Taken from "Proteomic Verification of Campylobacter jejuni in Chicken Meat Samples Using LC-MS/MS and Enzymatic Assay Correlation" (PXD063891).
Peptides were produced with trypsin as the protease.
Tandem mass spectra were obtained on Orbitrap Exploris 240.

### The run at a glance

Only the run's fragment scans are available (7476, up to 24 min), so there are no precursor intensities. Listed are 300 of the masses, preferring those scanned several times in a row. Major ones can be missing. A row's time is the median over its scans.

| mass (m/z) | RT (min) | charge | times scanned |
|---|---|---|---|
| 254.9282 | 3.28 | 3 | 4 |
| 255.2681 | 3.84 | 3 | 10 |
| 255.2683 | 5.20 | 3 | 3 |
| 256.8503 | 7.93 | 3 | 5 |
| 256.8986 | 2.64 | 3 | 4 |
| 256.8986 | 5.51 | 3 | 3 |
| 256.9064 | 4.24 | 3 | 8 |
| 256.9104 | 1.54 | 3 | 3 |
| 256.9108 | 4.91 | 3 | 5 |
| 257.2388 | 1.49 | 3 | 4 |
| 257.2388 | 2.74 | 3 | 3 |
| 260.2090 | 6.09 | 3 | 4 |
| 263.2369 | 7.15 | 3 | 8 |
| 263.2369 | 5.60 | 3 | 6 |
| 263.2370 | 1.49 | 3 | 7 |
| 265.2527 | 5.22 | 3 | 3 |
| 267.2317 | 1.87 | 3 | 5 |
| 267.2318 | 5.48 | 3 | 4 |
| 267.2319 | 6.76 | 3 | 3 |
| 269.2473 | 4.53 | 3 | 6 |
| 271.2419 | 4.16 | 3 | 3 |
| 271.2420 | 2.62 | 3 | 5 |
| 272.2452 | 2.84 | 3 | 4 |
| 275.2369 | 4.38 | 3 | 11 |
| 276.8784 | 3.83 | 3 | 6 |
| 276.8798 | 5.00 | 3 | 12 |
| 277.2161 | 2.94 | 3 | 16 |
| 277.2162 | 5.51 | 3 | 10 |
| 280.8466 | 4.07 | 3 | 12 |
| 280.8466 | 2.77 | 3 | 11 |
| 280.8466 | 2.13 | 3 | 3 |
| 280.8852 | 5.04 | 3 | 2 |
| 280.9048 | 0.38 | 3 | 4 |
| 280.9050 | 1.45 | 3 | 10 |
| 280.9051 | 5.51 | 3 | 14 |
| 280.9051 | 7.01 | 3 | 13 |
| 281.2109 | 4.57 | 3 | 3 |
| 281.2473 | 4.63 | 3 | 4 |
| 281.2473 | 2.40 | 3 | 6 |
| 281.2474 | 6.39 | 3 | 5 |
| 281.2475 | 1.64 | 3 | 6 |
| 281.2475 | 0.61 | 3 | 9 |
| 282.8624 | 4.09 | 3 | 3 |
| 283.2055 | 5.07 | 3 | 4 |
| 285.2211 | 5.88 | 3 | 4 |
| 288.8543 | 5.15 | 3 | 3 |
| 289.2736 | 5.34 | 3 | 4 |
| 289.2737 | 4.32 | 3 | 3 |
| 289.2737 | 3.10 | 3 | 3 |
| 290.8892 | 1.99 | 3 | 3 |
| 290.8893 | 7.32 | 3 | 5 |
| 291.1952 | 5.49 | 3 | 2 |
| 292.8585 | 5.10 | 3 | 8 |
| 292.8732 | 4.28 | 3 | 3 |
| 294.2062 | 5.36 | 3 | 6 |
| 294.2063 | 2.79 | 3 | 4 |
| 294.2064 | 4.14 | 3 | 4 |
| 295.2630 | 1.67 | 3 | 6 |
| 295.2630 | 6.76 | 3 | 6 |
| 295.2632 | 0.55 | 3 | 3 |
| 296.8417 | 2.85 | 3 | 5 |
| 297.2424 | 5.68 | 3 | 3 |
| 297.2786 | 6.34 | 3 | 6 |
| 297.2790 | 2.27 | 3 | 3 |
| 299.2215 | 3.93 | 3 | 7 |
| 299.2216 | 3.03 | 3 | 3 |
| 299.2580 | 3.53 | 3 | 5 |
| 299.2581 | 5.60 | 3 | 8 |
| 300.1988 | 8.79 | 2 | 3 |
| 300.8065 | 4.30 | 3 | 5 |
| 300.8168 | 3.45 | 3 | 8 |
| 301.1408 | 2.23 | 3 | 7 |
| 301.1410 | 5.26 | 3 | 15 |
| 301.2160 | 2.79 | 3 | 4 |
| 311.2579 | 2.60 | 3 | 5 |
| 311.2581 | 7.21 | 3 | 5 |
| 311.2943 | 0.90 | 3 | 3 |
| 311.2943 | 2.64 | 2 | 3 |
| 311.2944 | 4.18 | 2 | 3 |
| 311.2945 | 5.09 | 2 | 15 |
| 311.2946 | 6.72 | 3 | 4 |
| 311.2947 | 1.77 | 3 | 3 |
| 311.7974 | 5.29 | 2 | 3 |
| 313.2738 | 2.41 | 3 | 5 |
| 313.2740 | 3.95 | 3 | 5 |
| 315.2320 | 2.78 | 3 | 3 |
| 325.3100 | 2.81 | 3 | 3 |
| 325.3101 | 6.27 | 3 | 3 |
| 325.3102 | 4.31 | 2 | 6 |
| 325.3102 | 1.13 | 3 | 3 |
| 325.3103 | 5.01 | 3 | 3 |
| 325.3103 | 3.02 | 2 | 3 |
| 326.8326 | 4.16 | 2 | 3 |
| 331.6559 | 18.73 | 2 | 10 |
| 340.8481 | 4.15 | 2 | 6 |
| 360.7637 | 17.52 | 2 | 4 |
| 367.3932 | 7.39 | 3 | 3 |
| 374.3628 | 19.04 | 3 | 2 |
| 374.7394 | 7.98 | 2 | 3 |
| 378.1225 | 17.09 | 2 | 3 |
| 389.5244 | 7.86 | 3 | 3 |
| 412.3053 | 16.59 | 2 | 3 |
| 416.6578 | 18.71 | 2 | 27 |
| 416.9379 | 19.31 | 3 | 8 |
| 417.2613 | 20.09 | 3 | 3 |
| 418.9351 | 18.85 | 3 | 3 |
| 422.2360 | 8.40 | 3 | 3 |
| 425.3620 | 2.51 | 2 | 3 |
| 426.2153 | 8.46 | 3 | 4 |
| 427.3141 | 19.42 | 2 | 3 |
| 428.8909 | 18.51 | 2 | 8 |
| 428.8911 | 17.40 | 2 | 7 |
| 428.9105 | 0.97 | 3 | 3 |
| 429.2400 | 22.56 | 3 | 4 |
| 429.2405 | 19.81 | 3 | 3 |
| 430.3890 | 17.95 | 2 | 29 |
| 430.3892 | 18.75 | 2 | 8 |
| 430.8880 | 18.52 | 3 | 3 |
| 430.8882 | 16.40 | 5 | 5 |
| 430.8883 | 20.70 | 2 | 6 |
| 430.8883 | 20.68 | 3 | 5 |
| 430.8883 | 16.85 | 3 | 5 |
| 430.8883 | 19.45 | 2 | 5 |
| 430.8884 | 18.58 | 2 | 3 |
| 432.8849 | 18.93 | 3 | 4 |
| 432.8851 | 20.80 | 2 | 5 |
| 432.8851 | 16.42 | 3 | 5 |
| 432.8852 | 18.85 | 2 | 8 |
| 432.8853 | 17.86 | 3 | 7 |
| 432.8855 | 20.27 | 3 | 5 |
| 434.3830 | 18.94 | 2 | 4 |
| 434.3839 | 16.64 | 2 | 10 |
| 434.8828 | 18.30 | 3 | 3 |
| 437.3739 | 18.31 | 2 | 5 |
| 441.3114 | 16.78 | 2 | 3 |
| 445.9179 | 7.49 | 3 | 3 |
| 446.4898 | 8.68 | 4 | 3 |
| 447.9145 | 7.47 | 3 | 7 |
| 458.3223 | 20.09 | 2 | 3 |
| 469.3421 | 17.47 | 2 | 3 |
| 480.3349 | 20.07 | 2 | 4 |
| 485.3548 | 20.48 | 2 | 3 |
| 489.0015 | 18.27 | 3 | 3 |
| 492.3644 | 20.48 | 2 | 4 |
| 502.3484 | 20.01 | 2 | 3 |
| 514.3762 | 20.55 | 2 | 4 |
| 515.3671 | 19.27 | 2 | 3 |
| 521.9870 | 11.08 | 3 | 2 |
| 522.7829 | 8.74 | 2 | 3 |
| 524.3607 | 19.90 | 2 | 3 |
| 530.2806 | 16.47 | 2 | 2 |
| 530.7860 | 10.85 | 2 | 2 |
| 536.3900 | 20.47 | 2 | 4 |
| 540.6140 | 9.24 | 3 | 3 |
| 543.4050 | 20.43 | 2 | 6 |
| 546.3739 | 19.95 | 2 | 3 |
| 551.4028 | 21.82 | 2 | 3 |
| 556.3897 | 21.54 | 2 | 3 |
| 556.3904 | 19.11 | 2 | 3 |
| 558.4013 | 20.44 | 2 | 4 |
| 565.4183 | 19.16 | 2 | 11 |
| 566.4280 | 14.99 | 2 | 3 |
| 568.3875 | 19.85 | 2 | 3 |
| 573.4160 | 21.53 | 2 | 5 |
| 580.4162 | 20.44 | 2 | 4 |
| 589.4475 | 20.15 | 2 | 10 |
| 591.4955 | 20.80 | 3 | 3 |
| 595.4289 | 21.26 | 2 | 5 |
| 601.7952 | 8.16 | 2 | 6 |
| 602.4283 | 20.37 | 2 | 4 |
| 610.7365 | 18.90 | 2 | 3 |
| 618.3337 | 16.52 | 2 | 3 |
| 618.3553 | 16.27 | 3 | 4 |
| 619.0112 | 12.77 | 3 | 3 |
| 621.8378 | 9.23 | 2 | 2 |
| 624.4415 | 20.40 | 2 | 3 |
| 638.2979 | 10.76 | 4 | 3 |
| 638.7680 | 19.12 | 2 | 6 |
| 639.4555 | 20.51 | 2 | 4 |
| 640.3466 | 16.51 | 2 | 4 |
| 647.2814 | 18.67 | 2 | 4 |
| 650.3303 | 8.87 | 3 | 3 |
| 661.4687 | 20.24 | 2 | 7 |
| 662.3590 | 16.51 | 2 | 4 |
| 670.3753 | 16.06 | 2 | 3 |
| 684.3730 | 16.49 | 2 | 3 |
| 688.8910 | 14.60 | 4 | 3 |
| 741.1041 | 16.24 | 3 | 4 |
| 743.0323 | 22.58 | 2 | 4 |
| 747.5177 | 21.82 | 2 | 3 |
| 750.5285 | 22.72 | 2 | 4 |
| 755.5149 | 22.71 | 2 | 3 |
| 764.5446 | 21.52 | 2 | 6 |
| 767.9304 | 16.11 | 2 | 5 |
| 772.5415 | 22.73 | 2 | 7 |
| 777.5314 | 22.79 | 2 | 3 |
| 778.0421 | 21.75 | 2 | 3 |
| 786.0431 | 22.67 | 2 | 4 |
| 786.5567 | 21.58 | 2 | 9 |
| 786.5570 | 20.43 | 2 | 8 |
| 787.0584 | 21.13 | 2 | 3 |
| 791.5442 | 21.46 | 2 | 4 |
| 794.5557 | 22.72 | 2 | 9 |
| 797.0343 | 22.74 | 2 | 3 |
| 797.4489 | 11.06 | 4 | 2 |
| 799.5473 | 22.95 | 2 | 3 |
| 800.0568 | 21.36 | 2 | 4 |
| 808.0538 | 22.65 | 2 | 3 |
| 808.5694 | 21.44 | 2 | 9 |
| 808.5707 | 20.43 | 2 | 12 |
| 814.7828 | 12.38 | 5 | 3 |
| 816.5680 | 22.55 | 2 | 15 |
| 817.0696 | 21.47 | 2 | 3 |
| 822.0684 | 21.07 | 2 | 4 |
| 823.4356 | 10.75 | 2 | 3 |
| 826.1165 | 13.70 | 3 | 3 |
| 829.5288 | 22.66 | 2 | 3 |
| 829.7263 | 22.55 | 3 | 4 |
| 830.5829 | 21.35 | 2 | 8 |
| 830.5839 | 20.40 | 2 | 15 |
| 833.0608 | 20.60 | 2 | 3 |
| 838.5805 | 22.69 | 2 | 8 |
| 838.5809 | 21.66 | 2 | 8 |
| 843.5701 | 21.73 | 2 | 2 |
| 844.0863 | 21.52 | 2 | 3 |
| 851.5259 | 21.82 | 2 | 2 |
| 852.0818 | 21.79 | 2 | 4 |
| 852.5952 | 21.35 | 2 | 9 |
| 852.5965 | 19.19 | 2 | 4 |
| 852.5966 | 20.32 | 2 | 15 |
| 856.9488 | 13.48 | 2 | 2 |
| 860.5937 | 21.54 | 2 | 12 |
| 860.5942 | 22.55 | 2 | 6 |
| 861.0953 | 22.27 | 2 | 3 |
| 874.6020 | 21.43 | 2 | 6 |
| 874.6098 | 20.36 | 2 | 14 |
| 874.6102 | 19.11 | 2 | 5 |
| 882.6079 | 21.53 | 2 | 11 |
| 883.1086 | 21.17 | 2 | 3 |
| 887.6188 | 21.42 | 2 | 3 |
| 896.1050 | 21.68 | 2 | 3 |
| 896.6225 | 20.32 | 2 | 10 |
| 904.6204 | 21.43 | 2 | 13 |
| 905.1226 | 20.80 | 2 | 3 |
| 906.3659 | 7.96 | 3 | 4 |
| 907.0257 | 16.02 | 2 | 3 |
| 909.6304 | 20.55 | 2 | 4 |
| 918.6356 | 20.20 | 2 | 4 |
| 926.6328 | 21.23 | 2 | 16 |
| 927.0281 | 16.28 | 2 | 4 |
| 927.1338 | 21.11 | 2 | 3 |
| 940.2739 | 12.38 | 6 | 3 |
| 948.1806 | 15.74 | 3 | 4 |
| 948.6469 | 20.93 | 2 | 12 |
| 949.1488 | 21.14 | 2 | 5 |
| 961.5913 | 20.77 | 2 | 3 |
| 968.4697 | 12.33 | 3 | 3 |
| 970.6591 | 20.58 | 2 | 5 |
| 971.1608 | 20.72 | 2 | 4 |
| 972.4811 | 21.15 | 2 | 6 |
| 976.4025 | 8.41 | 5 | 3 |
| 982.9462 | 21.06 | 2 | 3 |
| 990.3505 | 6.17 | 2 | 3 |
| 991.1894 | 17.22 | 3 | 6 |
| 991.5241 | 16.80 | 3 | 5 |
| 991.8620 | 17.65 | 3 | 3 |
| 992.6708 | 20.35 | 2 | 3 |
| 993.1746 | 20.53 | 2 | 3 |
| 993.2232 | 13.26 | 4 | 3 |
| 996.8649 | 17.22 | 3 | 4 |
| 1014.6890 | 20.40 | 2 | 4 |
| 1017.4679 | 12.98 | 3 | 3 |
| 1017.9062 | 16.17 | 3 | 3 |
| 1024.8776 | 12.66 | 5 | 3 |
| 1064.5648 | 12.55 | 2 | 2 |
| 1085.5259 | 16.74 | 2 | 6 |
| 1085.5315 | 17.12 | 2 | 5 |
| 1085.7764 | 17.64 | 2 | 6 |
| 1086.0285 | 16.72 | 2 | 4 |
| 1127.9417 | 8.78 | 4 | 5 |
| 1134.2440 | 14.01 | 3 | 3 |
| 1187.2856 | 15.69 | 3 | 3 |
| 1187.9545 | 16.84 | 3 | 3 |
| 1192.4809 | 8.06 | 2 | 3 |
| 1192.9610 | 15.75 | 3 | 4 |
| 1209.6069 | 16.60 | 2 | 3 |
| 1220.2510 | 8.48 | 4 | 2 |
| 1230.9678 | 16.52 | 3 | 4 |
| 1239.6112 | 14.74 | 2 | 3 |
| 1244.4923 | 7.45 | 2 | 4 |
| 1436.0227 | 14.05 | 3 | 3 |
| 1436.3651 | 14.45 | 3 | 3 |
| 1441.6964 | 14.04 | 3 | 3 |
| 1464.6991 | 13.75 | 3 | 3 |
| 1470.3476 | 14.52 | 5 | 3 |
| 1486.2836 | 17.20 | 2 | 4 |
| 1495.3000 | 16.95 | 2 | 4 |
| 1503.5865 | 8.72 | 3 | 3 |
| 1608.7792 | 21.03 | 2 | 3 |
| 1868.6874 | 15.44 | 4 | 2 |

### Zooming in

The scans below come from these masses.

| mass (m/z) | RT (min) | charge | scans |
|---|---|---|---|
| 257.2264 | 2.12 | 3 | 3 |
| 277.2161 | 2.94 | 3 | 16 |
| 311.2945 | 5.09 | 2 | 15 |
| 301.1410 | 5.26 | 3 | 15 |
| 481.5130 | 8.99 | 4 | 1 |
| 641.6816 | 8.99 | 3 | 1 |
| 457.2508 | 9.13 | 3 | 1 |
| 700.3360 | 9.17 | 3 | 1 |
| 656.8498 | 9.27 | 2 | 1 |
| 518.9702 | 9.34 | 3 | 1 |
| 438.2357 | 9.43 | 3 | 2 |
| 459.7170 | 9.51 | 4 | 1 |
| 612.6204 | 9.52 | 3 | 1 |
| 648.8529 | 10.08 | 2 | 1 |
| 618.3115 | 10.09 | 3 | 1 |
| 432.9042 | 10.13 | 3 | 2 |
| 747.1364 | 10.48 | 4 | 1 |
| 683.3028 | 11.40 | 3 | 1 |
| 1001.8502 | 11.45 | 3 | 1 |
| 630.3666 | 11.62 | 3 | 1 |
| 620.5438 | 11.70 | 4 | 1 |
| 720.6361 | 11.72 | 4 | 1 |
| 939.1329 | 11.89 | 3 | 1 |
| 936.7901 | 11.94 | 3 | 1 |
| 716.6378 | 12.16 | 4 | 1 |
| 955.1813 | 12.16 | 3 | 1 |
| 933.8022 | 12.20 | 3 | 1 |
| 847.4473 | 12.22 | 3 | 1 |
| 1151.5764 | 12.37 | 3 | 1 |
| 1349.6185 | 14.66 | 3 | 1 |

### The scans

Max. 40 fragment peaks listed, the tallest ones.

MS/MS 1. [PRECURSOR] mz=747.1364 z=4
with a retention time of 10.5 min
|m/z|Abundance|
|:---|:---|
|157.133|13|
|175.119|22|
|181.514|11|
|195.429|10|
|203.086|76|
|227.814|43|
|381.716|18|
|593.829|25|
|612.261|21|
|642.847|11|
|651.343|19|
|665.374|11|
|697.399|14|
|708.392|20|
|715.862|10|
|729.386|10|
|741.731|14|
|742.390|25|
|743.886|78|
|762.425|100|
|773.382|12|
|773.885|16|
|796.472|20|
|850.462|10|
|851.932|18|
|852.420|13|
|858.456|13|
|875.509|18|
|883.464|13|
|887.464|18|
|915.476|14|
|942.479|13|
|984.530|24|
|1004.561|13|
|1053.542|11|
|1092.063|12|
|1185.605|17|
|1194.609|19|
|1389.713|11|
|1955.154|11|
Assignments: a2 (157.13), y1 (175.12), y7^2 (381.72), b12^2 (642.85), y6 (665.37), b6 (697.40), y15^2 (743.89), y7 (762.43), b7 (796.47), y8 (875.51), b9 (984.53), y9 (1004.56), b10-H2O (1053.54), b11 (1185.61), y14 (1389.71)
Proposed peptides:
1. IAQRLDVGMSNVNTPAGEGAEIPFGGTKR [0.90]

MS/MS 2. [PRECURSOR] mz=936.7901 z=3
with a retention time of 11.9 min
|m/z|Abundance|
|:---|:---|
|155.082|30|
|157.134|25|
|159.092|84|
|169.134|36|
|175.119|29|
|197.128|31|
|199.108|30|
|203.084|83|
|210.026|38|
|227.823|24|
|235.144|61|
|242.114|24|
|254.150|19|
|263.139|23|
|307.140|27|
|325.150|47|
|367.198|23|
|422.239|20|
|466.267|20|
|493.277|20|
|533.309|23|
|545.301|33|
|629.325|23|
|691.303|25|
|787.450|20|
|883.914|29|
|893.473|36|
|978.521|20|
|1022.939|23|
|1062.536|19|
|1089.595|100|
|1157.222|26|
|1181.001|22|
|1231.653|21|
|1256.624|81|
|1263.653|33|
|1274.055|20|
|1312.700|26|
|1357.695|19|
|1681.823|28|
Assignments: imm W (159.09), y1 (175.12), y6 (691.30), y11 (1256.62), y12 (1357.70)
Proposed peptides:
1. HSVLIDSVNGNEWTPLQNLSDDQAR [0.30]
2. HSVLIDSVNGNEWTPLQNISDDQAR [0.30]
Mass alone cannot separate the I and L versions.
Probably co-isolated: RIEQFLSQNTYTAEKFTGVPGSTVPVAETVAGFAK, 4+, precursor 936.74. Ions: y4 (422.24), y5 (493.28), b6 (787.45), y9 (893.47), y11 (1089.60), b14 (1681.82)

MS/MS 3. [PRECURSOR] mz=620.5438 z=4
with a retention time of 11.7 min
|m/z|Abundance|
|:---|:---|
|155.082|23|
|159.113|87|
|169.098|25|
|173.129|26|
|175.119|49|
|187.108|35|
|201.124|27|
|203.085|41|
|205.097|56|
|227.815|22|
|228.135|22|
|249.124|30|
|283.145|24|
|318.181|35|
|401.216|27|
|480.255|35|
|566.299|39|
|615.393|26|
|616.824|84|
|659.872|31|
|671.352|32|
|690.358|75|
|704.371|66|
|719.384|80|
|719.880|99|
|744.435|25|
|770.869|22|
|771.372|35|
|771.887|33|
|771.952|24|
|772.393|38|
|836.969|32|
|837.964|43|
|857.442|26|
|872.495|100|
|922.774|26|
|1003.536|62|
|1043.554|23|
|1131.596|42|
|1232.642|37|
Assignments: none
Proposed peptides: no reliable match
Several fragments fit a peptide of similar m/z: FGLYFTGAMGAEAIQKR, 3+, precursor 620.65. Ions: y1 (175.12), b2 (205.10), b3 (318.18), y5 (615.39), y6 (744.44), y8 (872.50), y9 (1003.54), y11 (1131.60), y12 (1232.64)

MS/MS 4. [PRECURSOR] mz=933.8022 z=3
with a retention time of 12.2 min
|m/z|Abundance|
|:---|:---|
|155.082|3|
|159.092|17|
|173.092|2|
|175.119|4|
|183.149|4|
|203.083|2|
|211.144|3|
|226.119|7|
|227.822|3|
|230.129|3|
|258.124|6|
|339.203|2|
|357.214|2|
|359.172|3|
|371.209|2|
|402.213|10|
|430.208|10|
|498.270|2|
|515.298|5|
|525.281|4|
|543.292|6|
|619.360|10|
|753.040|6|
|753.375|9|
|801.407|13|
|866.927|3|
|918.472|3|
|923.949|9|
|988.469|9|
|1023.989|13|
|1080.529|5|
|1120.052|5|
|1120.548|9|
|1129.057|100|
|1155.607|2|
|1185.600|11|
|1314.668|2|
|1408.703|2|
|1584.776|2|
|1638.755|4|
Assignments: b2-H2O (155.08), imm W (159.09), b2 (173.09), y1 (175.12), internal LP-CO (183.15), internal LP (211.14), b3-H2O (226.12), internal AW-CO (230.13), internal AW (258.12), internal TAW (359.17), internal AWL (371.21), a4 (402.21), b4 (430.21), a5 (515.30), b5-H2O (525.28), b5 (543.29), y5 (619.36), y15^2 (801.41), y16^2 (866.93), y8 (918.47), y17^2 (923.95), y18^2 (988.47), y19^2 (1023.99), y20^2 (1080.53), y21-H2O^2 (1120.05), y21-NH3^2 (1120.55), y21^2 (1129.06), y22^2 (1185.60), y15-NH3 (1584.78)
Proposed peptides:
1. ATAWLPLAENMPGSSAQRPSDVLTMR [0.90]

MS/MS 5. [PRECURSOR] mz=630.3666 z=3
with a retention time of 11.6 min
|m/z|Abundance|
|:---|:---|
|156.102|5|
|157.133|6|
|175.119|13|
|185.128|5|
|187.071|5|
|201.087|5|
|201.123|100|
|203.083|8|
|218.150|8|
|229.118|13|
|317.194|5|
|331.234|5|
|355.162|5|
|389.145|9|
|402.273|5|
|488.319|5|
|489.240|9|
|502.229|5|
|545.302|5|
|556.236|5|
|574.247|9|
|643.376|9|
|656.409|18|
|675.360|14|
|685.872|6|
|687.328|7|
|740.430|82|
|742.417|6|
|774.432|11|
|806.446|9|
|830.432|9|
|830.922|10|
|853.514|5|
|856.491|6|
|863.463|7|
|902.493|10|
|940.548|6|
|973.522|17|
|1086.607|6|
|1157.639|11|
Assignments: y1 (175.12), y4 (488.32), y6 (656.41), y8 (856.49), b9-H2O (902.49)
Proposed peptides:
1. LHVIIGDATLAEPATLVR [0.60]

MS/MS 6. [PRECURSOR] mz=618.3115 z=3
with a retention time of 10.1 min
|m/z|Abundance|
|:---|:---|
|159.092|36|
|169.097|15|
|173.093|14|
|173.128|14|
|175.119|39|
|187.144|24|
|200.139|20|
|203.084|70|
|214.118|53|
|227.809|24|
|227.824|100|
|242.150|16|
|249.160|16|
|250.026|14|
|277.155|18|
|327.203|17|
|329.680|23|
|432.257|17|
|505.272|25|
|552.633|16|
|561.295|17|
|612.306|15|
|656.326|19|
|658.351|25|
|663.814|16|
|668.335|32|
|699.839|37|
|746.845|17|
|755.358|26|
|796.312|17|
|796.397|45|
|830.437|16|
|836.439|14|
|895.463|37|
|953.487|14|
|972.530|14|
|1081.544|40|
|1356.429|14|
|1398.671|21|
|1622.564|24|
Assignments: imm W (159.09), y1 (175.12), b2 (214.12), internal LQ (242.15), b3 (327.20), y4 (505.27), parent-H2O^3 (612.31), y10^2 (656.33), y5 (668.34), y11^2 (699.84), b7-NH3 (755.36), y6 (796.40), y7 (895.46), y8 (1081.54), y11 (1398.67)
Proposed peptides:
1. VNLQSTEWVQYSKDR [0.99]

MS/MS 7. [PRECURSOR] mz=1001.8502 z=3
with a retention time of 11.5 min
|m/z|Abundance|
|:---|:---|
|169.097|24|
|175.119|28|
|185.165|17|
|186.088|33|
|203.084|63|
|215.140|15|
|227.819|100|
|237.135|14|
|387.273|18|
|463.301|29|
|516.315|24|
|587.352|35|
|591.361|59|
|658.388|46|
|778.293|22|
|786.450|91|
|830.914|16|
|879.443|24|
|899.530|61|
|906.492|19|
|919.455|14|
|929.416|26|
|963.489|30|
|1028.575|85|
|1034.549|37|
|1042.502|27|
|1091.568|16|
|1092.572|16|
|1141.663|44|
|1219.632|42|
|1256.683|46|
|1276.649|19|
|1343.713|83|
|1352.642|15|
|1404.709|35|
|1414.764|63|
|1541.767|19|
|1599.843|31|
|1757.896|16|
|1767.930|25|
Assignments: y1 (175.12), a2 (185.17), internal QG (186.09), y3 (387.27), b4 (463.30), y4 (516.32), y5 (587.35), b5 (591.36), y6 (658.39), y7 (786.45), b16^2 (830.91), y8 (899.53), b8 (906.49), y9 (1028.58), b9 (1034.55), b10 (1091.57), b10 isotope (1092.57), y10 (1141.66), b11 (1219.63), y11 (1256.68), b12 (1276.65), y12 (1343.71), b13 (1404.71), y13 (1414.76), y15 (1599.84)
Proposed peptides:
1. VLIHQPSMQGQGQGQASDIEIQAAEVLR [0.99]

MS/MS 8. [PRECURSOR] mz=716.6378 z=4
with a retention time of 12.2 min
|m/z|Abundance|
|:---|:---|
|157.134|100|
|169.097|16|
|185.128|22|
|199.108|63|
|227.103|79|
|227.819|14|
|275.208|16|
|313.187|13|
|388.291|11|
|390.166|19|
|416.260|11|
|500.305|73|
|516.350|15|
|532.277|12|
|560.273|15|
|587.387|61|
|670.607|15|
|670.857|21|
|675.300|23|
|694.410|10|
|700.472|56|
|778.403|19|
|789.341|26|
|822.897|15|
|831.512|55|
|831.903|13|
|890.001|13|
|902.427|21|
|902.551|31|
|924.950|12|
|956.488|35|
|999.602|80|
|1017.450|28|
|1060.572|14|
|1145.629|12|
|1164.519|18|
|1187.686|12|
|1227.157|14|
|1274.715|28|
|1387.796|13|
Assignments: a2 (157.13), internal PA (169.10), b2 (185.13), internal TP (199.11), internal PE (227.10), y2 (275.21), internal LAQ (313.19), y3 (388.29), internal PEY (390.17), y7^2 (416.26), y9^2 (500.31), y4 (516.35), internal PEYGL (560.27), y5 (587.39), y24^4 (670.61), y24^4 isotope (670.86), internal PEYGLD (675.30), y6 (700.47), y7 (831.51), y8 (902.55), y9 (999.60), y19^2 (1060.57), y21^2 (1145.63), y11 (1187.69), y22^2 (1227.16), y12 (1274.72), y13 (1387.80)
Proposed peptides:
1. AIPEYGLDNIDFKISSTPAMLAQLKK [0.99]

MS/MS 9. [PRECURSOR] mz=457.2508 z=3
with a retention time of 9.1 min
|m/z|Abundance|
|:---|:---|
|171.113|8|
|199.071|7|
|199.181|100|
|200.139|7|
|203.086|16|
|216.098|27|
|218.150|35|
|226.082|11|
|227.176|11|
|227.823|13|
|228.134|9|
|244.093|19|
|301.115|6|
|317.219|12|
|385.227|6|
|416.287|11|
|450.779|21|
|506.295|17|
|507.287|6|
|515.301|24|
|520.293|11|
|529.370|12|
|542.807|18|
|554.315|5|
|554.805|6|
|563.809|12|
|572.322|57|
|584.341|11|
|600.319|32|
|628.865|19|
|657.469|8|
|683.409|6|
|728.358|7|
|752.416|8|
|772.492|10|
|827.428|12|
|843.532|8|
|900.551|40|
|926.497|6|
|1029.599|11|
Assignments: b2 (171.11), y7^2 (385.23), y9^2 (507.29), y10^2 (542.81), y11^2 (600.32), y7-NH3 (752.42)
Proposed peptides:
1. AVDAMIPVGRGQR [0.90]
Probably co-isolated: LINEGADKLVVAK, 3+, precursor 457.27. Ions: y2 (218.15), b2 (227.18), y3 (317.22), y4 (416.29), y5 (529.37), y6 (657.47), y7 (772.49), y8 (843.53), y9 (900.55), y10 (1029.60)

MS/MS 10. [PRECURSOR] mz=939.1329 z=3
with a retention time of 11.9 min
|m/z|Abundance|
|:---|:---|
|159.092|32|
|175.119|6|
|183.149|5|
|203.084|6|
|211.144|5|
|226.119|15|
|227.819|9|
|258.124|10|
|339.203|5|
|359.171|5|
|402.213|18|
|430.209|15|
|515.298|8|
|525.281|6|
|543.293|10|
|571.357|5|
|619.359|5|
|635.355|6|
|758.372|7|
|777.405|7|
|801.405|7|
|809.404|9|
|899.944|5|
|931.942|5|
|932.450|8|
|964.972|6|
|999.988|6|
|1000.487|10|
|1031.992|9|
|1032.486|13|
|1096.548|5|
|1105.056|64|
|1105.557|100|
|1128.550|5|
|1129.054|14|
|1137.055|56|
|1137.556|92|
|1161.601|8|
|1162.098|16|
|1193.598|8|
Assignments: imm W (159.09), y1 (175.12), b3-H2O (226.12), internal TAW (359.17), a4 (402.21), b4 (430.21), a5 (515.30), b5-H2O (525.28), b5 (543.29), y5-CH4SO (571.36), y5 (635.36), y15-CH4SO^2 (777.41), y15^2 (809.40), y17-CH4SO^2 (899.94), y17^2 (931.94), y17^2 isotope (932.45), y19-CH4SO^2 (999.99), y19-CH4SO^2 isotope (1000.49), y19^2 (1031.99), y19^2 isotope (1032.49), y21-CH4SO^2 (1105.06), y21-CH4SO^2 isotope (1105.56), y21-NH3^2 (1128.55), y21^2 (1137.06), y21^2 isotope (1137.56), y22-CH4SO^2 (1161.60), y22-CH4SO^2 isotope (1162.10), y22^2 (1193.60)
Proposed peptides:
1. ATAWLPLAENMPGSSAQRPSDVLTM[Oxidation]R [0.50]
2. ATAWLPLAENM[Oxidation]PGSSAQRPSDVLTMR [0.40]
The doubt is over which residue is modified.

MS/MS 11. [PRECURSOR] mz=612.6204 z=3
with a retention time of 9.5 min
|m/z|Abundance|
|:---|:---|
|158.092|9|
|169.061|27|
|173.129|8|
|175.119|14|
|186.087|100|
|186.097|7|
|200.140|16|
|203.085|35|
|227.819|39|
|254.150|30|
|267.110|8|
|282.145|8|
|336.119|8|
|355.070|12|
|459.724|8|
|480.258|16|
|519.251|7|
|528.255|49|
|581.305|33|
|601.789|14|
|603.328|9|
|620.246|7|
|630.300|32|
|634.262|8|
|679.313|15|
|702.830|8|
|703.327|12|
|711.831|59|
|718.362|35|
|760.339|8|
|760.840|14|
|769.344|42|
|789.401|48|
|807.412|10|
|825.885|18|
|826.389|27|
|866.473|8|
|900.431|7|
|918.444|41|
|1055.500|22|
Assignments: a2 (158.09), b2-NH3 (169.06), y1 (175.12), b2 (186.09), internal HE (267.11), b3-NH3 (282.15), internal DYG (336.12), y8^2 (459.72), y4 (480.26), y9-H2O^2 (519.25), y9^2 (528.26), y5 (581.31), y10^2 (601.79), y11^2 (630.30), y12-H2O^2 (702.83), y12-H2O^2 isotope (703.33), y12^2 (711.83), y6 (718.36), y13-H2O^2 (760.34), y13-H2O^2 isotope (760.84), y13^2 (769.34), y7 (789.40), y14^2 (825.89), y14^2 isotope (826.39), y8-H2O (900.43), y8 (918.44), y9 (1055.50)
Proposed peptides:
1. ANIDYGFHEAHTTFGR [0.99]

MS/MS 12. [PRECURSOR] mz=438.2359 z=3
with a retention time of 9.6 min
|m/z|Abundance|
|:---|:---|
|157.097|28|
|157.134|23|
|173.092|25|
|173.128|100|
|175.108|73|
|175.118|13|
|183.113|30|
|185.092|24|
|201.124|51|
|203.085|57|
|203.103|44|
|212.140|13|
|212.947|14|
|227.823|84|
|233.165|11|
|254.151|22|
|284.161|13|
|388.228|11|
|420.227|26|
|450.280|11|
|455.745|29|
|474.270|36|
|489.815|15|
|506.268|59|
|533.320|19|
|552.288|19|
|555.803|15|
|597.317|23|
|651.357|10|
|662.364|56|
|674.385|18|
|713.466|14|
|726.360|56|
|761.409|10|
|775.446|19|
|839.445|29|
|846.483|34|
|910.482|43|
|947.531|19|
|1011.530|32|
Assignments: a2 (175.11), b2-H2O (185.09), b2 (203.10), b3-H2O (284.16), y6-CH4SO^2 (388.23), y6^2 (420.23), y3 (450.28), y7^2 (455.75), y8-CH4SO^2 (474.27), y8^2 (506.27), y4-CH4SO (533.32), y9^2 (555.80), y4 (597.32), y5-CH4SO (662.36), y5 (726.36), y6-CH4SO (775.45), y6 (839.45), y7-CH4SO (846.48), y7 (910.48), y8-CH4SO (947.53), y8 (1011.53)
Proposed peptides:
1. TTVTAIEM[Oxidation]FRK [0.99]

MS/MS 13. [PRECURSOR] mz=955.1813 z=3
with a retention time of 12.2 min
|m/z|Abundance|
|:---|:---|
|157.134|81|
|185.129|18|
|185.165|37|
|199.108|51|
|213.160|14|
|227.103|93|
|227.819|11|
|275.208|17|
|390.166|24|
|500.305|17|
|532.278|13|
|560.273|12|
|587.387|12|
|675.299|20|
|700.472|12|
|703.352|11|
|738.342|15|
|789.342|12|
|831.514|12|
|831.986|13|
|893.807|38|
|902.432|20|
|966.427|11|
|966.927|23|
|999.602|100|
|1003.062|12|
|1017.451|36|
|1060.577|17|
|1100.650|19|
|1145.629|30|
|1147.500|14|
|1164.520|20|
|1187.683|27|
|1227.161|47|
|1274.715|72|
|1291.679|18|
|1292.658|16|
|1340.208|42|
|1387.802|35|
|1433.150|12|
The same neutral mass as scan 8, in a different charge state and at about the same time. Shared peaks include that scan's y9, y9^2, y11, y12, y13, y19^2, y21^2 and y22^2.
Assignments: a2 (157.13), b2 (185.13), internal TP (199.11), internal PE (227.10), y2 (275.21), internal PEY (390.17), y9^2 (500.31), internal PEYGL (560.27), y5 (587.39), internal PEYGLD (675.30), y6 (700.47), y7 (831.51), y15^2 (831.99), y24^3 (893.81), y9 (999.60), y18^2 (1003.06), y19^2 (1060.58), y10 (1100.65), y21^2 (1145.63), y11 (1187.68), y22^2 (1227.16), y12 (1274.72), y23^2 (1291.68), y24^2 (1340.21), y13 (1387.80)
Proposed peptides:
1. AIPEYGLDNIDFKISSTPAMLAQLKK [0.99]

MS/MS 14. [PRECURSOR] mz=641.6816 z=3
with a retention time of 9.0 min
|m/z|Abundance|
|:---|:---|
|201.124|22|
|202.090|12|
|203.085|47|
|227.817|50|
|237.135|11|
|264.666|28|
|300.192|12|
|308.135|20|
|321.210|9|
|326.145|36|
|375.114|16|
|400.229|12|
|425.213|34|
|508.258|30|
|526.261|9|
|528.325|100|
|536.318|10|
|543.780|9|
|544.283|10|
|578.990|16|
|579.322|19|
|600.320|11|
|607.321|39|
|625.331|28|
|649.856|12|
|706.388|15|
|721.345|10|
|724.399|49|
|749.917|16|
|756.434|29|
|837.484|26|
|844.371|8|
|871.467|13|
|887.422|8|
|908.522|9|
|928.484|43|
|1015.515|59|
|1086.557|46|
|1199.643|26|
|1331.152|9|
Assignments: internal VT (201.12), internal HV (237.14), y4^2 (264.67), internal VTV (300.19), b3-H2O (308.14), y5^2 (321.21), b3 (326.15), internal SGDD (375.11), b4 (425.21), y9^2 (508.26), b5 (526.26), y4 (528.33), y10^2 (543.78), y10^2 isotope (544.28), y16^3 (578.99), y16^3 isotope (579.32), y11^2 (600.32), b6-H2O (607.32), b6 (625.33), y12^2 (649.86), b7-H2O (706.39), b7 (724.40), y14^2 (749.92), y6 (756.43), b8 (837.48), y7 (871.47), b9 (908.52), y8 (928.48), y9 (1015.52), y10 (1086.56), y11 (1199.64)
Proposed peptides:
1. TSHVTVVLASGDDLPQRK [0.99]

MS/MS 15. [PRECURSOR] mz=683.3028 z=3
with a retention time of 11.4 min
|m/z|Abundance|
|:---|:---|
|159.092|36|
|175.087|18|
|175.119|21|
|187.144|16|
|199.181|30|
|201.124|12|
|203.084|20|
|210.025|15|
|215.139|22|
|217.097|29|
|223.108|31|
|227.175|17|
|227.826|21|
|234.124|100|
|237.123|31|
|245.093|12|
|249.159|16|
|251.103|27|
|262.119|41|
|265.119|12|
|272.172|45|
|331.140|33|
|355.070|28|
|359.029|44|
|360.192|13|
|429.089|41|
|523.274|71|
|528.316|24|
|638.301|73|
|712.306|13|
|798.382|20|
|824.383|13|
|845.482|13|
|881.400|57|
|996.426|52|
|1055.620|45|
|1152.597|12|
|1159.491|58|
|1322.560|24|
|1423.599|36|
Assignments: imm W (159.09), y1 (175.12), internal IT-CO (187.14), internal IT (215.14), internal SY-CO (223.11), a2 (234.12), internal TY-CO (237.12), b2-NH3 (245.09), internal SY (251.10), b2 (262.12), internal TY (265.12), y2 (272.17), b3-H2O (331.14), y5 (523.27), y6 (638.30), y12^2 (712.31), y7 (824.38), y8 (881.40), y9 (996.43), y10 (1159.49), y11 (1322.56), y12 (1423.60)
Proposed peptides:
1. NFSYITYYDGWDGGHPR [0.99]

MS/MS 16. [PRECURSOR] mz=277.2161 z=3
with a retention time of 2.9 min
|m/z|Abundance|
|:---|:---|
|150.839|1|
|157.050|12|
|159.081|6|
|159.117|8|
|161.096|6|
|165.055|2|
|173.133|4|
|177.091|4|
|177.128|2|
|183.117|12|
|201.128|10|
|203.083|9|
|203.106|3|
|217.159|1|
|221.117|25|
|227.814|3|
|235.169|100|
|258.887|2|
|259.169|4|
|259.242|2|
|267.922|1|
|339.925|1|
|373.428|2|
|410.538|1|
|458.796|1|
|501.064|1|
Assignments: none
Proposed peptides: no peptide assigned

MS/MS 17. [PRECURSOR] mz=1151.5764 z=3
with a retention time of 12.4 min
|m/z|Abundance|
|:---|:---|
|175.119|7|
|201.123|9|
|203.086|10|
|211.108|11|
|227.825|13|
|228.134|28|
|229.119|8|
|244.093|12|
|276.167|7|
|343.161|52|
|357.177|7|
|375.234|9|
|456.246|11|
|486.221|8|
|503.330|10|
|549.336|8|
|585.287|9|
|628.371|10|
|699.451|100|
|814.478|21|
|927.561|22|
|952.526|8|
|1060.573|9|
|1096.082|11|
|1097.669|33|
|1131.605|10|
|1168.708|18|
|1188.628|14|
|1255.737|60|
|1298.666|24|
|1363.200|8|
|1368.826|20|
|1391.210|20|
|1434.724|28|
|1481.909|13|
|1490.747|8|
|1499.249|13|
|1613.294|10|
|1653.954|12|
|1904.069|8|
Assignments: y1 (175.12), internal IS (201.12), b2-NH3 (211.11), b2 (228.13), internal DL (229.12), internal QD (244.09), y2 (276.17), b3 (343.16), internal QDL (357.18), y3 (375.23), b4 (456.25), internal QDLE (486.22), y4 (503.33), y10^2 (549.34), b5 (585.29), y12^2 (628.37), y6 (699.45), y7 (814.48), y8 (927.56), y18^2 (952.53), y20^2 (1060.57), y21^2 (1096.08), y10 (1097.67), y22^2 (1131.61), y11 (1168.71), y23^2 (1188.63), y12 (1255.74), y25^2 (1298.67), y13 (1368.83), y27^2 (1391.21), y28^2 (1434.72), y14 (1481.91), y29^2 (1499.25), y31^2 (1613.29), y16 (1653.95)
Proposed peptides:
1. VQDLESGQGYNAATDSYGDLISAGIIDPVKVTR [0.99]

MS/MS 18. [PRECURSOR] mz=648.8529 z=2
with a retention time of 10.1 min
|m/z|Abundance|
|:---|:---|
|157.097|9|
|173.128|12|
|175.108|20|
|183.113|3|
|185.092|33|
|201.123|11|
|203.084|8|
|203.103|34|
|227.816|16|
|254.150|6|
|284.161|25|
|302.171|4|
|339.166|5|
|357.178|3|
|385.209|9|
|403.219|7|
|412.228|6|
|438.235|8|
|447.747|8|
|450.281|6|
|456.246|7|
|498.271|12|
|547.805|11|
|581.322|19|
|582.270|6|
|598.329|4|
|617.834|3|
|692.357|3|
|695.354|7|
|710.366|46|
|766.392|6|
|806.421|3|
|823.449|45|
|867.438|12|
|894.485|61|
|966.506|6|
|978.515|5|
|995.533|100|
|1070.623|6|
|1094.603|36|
Against scan 12, this peptide measures about 15.99 Da lighter. Recurring here: that scan's b2 and y3. Moved by the same mass, divided by the ion's charge: scan 12's y4 to 581.32, y5 to 710.37, y6 to 823.45, y6^2 to 412.23, y7 to 894.49.
Assignments: internal TV-CO (173.13), a2 (175.11), internal TV-H2O (183.11), b2-H2O (185.09), internal TV (201.12), b2 (203.10), b3-H2O (284.16), b3 (302.17), b4-H2O (385.21), b4 (403.22), y6^2 (412.23), y7^2 (447.75), y3 (450.28), b5-H2O (456.25), y8^2 (498.27), y9^2 (547.81), y4 (581.32), y10^2 (598.33), y5-H2O (692.36), y5 (710.37), y6-NH3 (806.42), y6 (823.45), y7 (894.49), y8-NH3 (978.52), y8 (995.53), y9 (1094.60)
Proposed peptides:
1. TTVTAIEMFRK [0.99]

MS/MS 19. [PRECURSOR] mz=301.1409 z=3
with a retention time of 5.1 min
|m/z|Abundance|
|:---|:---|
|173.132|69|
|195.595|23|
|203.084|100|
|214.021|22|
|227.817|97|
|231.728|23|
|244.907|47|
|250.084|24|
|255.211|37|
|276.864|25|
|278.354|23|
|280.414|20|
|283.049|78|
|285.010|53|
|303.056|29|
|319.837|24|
Assignments: none
Proposed peptides: unknown

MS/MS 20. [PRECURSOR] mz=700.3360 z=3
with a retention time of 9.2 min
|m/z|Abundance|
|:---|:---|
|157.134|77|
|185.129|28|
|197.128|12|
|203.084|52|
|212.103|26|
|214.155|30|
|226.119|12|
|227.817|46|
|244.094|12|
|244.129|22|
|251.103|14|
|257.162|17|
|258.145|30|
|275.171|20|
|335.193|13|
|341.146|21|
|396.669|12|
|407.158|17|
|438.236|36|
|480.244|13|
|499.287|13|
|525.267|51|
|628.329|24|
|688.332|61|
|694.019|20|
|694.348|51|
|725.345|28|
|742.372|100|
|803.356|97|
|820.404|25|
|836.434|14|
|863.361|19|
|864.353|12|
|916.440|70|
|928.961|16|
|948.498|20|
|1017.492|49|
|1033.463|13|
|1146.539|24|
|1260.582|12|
Assignments: a2 (157.13), b2 (185.13), internal NP (212.10), internal EN (244.09), internal DK (244.13), internal YS (251.10), y2-H2O (257.16), y2-NH3 (258.15), y2 (275.17), internal ENP (341.15), y3 (438.24), b5 (499.29), y4 (525.27), b6 (628.33), y5 (688.33), b7-NH3 (725.35), b7 (742.37), y6 (803.36), y7 (916.44), y8 (1017.49), y9 (1146.54), y10 (1260.58)
Proposed peptides:
1. ALDKAENPNETLDYSYQK [0.99]

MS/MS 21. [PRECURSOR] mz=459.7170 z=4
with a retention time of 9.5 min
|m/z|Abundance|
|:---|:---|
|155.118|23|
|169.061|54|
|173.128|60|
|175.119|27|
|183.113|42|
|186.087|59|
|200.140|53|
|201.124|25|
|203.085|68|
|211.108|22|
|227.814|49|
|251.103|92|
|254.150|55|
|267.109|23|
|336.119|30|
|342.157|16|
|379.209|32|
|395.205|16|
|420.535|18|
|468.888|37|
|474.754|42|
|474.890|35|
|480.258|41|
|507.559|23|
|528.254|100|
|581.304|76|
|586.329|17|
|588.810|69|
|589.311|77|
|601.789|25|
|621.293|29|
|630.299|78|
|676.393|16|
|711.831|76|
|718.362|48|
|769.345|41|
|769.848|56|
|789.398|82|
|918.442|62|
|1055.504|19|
Same neutral mass as scan 11, at another charge and at about the same time. Recurring here: scan 11's y7, y8, y9, y9^2, y10^2, y11^2, y12^2 and y13^2.
Assignments: b2-NH3 (169.06), y1 (175.12), b2 (186.09), internal HE (267.11), internal DYG (336.12), internal GFH (342.16), y3 (379.21), y7^2 (395.21), y11^3 (420.54), y12^3 (474.89), y4 (480.26), y9^2 (528.25), y5 (581.30), y10^2 (601.79), y11-H2O^2 (621.29), y11^2 (630.30), y12^2 (711.83), y6 (718.36), y13^2 (769.35), y13^2 isotope (769.85), y7 (789.40), y8 (918.44), y9 (1055.50)
Proposed peptides:
1. ANIDYGFHEAHTTFGR [0.99]

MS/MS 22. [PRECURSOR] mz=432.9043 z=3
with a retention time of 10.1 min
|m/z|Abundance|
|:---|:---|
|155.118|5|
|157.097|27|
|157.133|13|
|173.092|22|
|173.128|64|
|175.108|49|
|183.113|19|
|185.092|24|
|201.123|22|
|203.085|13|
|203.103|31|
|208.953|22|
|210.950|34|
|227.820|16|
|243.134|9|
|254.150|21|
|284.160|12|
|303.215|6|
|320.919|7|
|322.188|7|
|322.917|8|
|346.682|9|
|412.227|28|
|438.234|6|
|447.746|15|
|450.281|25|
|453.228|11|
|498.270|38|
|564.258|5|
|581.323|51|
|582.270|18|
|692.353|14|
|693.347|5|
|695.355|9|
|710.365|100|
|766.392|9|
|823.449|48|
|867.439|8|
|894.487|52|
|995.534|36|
Same neutral mass as scan 18, at another charge and at about the same time. The peaks in common include scan 18's y4, y5, y6, y6^2, y7, y7^2, y8 and y8^2.
Assignments: internal TA (173.09), internal TV-CO (173.13), a2 (175.11), internal TV-H2O (183.11), b2-H2O (185.09), internal TV (201.12), b2 (203.10), internal IE (243.13), b3-H2O (284.16), y2 (303.22), y5-H2O^2 (346.68), y6^2 (412.23), y7^2 (447.75), y3 (450.28), y8^2 (498.27), internal EMFR (564.26), y4 (581.32), y5-H2O (692.35), y5 (710.37), y6 (823.45), y7 (894.49), y8 (995.53)
Proposed peptides:
1. TTVTAIEMFRK [0.99]

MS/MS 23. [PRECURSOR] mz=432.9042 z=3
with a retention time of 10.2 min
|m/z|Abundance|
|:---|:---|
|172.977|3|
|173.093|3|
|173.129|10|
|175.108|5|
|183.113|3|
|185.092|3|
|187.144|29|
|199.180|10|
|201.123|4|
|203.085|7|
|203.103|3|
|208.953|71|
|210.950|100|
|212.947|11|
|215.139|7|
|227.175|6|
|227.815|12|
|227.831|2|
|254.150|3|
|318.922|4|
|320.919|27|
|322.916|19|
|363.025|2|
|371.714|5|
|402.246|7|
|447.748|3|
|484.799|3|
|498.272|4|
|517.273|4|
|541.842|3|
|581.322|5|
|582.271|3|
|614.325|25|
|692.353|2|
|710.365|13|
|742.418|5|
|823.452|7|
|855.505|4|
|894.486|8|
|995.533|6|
Same precursor as scan 22 and at about the same time. Recurring here: scan 22's b2, y4, y5, y6, y7, y7^2, y8 and y8^2.
Assignments: a2 (175.11), b2-H2O (185.09), b2 (203.10), y7^2 (447.75), y8^2 (498.27), y4 (581.32), y5-H2O (692.35), y5 (710.37), y6 (823.45), y7 (894.49), y8 (995.53)
Proposed peptides:
1. TTVTAIEMFRK [0.90]

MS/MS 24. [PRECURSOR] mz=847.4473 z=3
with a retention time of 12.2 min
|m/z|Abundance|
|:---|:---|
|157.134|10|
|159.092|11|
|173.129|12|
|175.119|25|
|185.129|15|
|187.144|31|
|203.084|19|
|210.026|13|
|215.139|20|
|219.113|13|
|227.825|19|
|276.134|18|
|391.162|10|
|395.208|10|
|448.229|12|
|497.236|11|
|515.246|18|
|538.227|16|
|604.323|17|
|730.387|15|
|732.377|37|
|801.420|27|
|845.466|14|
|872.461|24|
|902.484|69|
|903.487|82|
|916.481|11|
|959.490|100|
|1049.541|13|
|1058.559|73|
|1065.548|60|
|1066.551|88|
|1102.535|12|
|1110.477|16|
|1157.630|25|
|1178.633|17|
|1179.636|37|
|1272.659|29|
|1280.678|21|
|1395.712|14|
Assignments: y10 (916.48), y12 (1102.54)
Proposed peptides:
1. TAVFIPADQAPTLLADGSGAVETAPK [0.60]
2. VTAM[Oxidation]PLTPLTDGAEAVDRARAAAAR [0.10]
The evidence is split between these peptides.

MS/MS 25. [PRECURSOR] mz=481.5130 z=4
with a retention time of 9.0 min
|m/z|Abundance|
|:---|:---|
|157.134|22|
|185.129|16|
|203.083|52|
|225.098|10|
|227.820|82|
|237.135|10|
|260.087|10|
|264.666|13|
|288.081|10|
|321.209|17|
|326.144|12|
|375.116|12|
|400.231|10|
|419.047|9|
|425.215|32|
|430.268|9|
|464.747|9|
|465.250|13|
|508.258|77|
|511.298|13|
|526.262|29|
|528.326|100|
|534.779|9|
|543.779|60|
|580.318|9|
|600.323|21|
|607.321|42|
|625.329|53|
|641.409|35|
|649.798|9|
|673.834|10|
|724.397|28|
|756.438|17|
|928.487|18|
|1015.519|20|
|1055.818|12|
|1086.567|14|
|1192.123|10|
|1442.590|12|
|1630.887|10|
Same neutral mass as scan 14, in a different charge state and at about the same time. Recurring here: scan 14's y5^2, y6, y8, y9, y9^2, y10, y10^2 and y11^2.
Assignments: internal LA-CO (157.13), internal LA (185.13), internal SH (225.10), internal HV (237.14), internal SGD (260.09), y4^2 (264.67), internal GDD (288.08), y5^2 (321.21), b3 (326.14), internal SGDD (375.12), y15^4 (400.23), b4 (425.22), y8^2 (464.75), y9^2 (508.26), y4-NH3 (511.30), b5 (526.26), y4 (528.33), y10-H2O^2 (534.78), y10^2 (543.78), y11^2 (600.32), b6-H2O (607.32), b6 (625.33), y5 (641.41), b7 (724.40), y6 (756.44), y8 (928.49), y9 (1015.52), y10 (1086.57)
Proposed peptides:
1. TSHVTVVLASGDDLPQRK [0.99]

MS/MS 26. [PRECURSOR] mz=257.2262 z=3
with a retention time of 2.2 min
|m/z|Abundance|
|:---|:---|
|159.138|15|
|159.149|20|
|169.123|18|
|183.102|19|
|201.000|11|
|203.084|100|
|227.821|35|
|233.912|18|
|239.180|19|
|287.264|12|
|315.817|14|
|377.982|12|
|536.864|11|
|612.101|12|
Assignments: none
Proposed peptides: unassigned

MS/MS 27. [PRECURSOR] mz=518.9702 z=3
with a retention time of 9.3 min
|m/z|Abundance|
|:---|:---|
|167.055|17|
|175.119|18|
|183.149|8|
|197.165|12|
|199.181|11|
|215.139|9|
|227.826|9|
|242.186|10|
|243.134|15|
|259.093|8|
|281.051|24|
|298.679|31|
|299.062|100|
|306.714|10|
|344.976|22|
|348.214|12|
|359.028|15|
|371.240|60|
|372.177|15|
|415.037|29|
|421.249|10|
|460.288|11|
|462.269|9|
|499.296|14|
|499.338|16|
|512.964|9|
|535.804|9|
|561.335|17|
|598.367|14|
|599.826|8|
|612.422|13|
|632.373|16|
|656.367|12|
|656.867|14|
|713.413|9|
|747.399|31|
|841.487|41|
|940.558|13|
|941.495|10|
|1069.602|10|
Assignments: y1 (175.12), b6^2 (348.21), y4 (460.29), b8^2 (462.27), b4 (499.30), parent-H2O^3 (512.96), y5 (561.34), b5 (598.37), y6 (632.37), y7 (747.40)
Proposed peptides:
1. KRVDVPLDATTLAR [0.99]
Probably co-isolated: KLLEEVGGDIKPVR, 3+, precursor 518.31. Ions: b2 (242.19), y3 (371.24), y4 (499.34), y5 (612.42), y8 (841.49), y9 (940.56), b9 (941.50), y10 (1069.60)

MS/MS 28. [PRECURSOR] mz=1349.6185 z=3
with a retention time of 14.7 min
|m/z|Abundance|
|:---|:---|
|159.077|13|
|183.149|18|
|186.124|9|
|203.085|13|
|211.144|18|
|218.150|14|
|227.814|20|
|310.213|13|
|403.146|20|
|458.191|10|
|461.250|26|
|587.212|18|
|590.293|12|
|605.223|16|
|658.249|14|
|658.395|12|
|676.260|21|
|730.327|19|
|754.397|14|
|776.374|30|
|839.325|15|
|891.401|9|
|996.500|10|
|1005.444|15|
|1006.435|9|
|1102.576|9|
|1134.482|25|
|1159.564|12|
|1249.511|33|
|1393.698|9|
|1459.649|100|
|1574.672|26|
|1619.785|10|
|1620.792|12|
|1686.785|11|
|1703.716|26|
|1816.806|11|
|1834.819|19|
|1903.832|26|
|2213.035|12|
Assignments: b2 (159.08), internal PL-CO (183.15), internal GK (186.12), internal MA (203.09), internal PL (211.14), y2 (218.15), internal PLV (310.21), b4 (403.15), y4 (461.25), b6-H2O (587.21), y5 (590.29), b6 (605.22), b7-H2O (658.25), b7 (676.26), y12^2 (730.33), y6 (776.37), b8 (839.33), y7 (891.40), y8 (1005.44), y9 (1134.48), y10 (1249.51), y12 (1459.65), y13 (1574.67), y14 (1703.72), y15 (1816.81), b16 (1834.82), y16 (1903.83), y19 (2213.04)
Proposed peptides:
1. SAEDMAAYYEELLGKYPLVSIEDPLDENDWEGWAK [0.99]

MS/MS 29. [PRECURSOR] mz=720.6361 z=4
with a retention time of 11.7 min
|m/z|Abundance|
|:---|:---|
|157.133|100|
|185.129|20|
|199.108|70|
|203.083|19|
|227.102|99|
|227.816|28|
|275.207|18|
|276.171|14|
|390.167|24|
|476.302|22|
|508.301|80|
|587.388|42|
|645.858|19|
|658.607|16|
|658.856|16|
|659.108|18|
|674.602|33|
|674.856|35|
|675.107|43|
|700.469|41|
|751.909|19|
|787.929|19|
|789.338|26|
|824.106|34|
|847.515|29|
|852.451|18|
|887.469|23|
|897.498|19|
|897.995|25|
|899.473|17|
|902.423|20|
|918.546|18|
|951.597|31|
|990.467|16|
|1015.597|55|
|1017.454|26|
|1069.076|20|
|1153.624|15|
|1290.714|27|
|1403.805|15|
Compared with scan 8, the neutral mass is about 15.99 Da heavier. The peaks in common include that scan's b2, y2, y5 and y6. Shifted by that mass, divided by the ion's charge: scan 8's y7 to 847.52, y8 to 918.55, y9 to 1015.60, y9^2 to 508.30, y12 to 1290.71.
Assignments: a2 (157.13), b2 (185.13), internal TP (199.11), internal PE (227.10), y2 (275.21), internal FK (276.17), internal PEY (390.17), y9-CH4SO^2 (476.30), y9^2 (508.30), y5 (587.39), y12^2 (645.86), y24^4 (674.60), y24^4 isotope (674.86), y24^4 2nd isotope (675.11), y6 (700.47), y7 (847.52), y16^2 (897.50), y16^2 isotope (898.00), y8 (918.55), y9-CH4SO (951.60), y9 (1015.60), y21^2 (1153.62), y12 (1290.71), y13 (1403.81)
Proposed peptides:
1. AIPEYGLDNIDFKISSTPAM[Oxidation]LAQLKK [0.90]

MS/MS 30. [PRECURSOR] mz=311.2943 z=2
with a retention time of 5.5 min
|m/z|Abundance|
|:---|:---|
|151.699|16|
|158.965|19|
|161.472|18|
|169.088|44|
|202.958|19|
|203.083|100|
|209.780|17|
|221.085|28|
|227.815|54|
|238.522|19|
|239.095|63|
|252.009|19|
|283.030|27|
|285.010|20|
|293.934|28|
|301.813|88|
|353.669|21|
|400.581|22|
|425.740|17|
Assignments: none
Proposed peptides: no confident match

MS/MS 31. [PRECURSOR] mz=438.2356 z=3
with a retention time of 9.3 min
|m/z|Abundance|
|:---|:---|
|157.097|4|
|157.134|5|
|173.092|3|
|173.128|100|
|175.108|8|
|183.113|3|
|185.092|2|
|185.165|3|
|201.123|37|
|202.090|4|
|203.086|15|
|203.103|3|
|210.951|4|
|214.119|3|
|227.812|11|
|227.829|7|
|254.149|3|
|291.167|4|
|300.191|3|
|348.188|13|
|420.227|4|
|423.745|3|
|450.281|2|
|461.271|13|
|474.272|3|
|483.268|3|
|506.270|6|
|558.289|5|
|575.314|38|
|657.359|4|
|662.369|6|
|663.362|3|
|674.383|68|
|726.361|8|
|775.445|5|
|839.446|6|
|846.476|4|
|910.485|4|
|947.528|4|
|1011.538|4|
The same precursor as scan 12 and at about the same time. Recurring here: that scan's b2, y3, y5, y6, y6^2, y7, y8 and y8^2.
Assignments: a2 (175.11), b2-H2O (185.09), b2 (203.10), y6^2 (420.23), y3 (450.28), y8-CH4SO^2 (474.27), y8^2 (506.27), y5 (726.36), y6-CH4SO (775.45), y6 (839.45), y7 (910.49), y8-CH4SO (947.53), y8 (1011.54)
Proposed peptides:
1. TTVTAIEM[Oxidation]FRK [0.90]

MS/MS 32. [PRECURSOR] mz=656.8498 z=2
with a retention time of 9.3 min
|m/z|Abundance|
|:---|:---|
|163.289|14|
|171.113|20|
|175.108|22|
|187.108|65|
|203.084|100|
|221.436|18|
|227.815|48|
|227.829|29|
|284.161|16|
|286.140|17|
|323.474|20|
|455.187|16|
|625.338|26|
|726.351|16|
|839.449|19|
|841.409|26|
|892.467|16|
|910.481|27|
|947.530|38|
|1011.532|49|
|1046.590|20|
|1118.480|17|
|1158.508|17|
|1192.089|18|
Same neutral mass as scan 31, in a different charge state and at about the same time. The peaks in common include that scan's y5, y6, y7 and y8.
Assignments: a2 (175.11), b3-H2O (284.16), y5 (726.35), y6 (839.45), y7-H2O (892.47), y7 (910.48), y8-CH4SO (947.53), y8 (1011.53)
Proposed peptides:
1. TTVTAIEM[Oxidation]FRK [0.90]

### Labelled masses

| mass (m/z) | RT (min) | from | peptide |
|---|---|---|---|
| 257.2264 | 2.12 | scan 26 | not assigned |
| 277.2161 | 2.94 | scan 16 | not assigned |
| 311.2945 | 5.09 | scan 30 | not assigned |
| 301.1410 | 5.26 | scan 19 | not assigned |
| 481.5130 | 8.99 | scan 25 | TSHVTVVLASGDDLPQRK |
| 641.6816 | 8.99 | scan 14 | TSHVTVVLASGDDLPQRK |
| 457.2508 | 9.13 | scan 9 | AVDAMIPVGRGQR |
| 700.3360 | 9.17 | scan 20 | ALDKAENPNETLDYSYQK |
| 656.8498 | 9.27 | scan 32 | TTVTAIEM[Oxidation]FRK |
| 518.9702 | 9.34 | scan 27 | KRVDVPLDATTLAR |
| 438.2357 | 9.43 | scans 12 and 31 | TTVTAIEM[Oxidation]FRK |
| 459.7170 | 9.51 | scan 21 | ANIDYGFHEAHTTFGR |
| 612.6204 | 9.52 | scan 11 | ANIDYGFHEAHTTFGR |
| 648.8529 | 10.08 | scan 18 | TTVTAIEMFRK |
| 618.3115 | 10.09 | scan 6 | VNLQSTEWVQYSKDR |
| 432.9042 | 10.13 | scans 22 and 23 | TTVTAIEMFRK |
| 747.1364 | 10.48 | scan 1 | IAQRLDVGMSNVNTPAGEGAEIPFGGTKR |
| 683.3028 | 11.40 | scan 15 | NFSYITYYDGWDGGHPR |
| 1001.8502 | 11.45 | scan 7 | VLIHQPSMQGQGQGQASDIEIQAAEVLR |
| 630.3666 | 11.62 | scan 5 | LHVIIGDATLAEPATLVR (uncertain) |
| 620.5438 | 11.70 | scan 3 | not assigned |
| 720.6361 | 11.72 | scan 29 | AIPEYGLDNIDFKISSTPAM[Oxidation]LAQLKK |
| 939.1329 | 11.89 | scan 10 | ATAWLPLAENMPGSSAQRPSDVLTM[Oxidation]R (site uncertain) |
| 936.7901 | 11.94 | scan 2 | HSVLIDSVNGNEWTPLQNLSDDQAR (only a guess) |
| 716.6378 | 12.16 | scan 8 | AIPEYGLDNIDFKISSTPAMLAQLKK |
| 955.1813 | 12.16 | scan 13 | AIPEYGLDNIDFKISSTPAMLAQLKK |
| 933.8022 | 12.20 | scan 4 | ATAWLPLAENMPGSSAQRPSDVLTMR |
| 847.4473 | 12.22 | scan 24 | TAVFIPADQAPTLLADGSGAVETAPK (uncertain) |
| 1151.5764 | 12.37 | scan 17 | VQDLESGQGYNAATDSYGDLISAGIIDPVKVTR |
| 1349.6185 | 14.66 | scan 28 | SAEDMAAYYEELLGKYPLVSIEDPLDENDWEGWAK |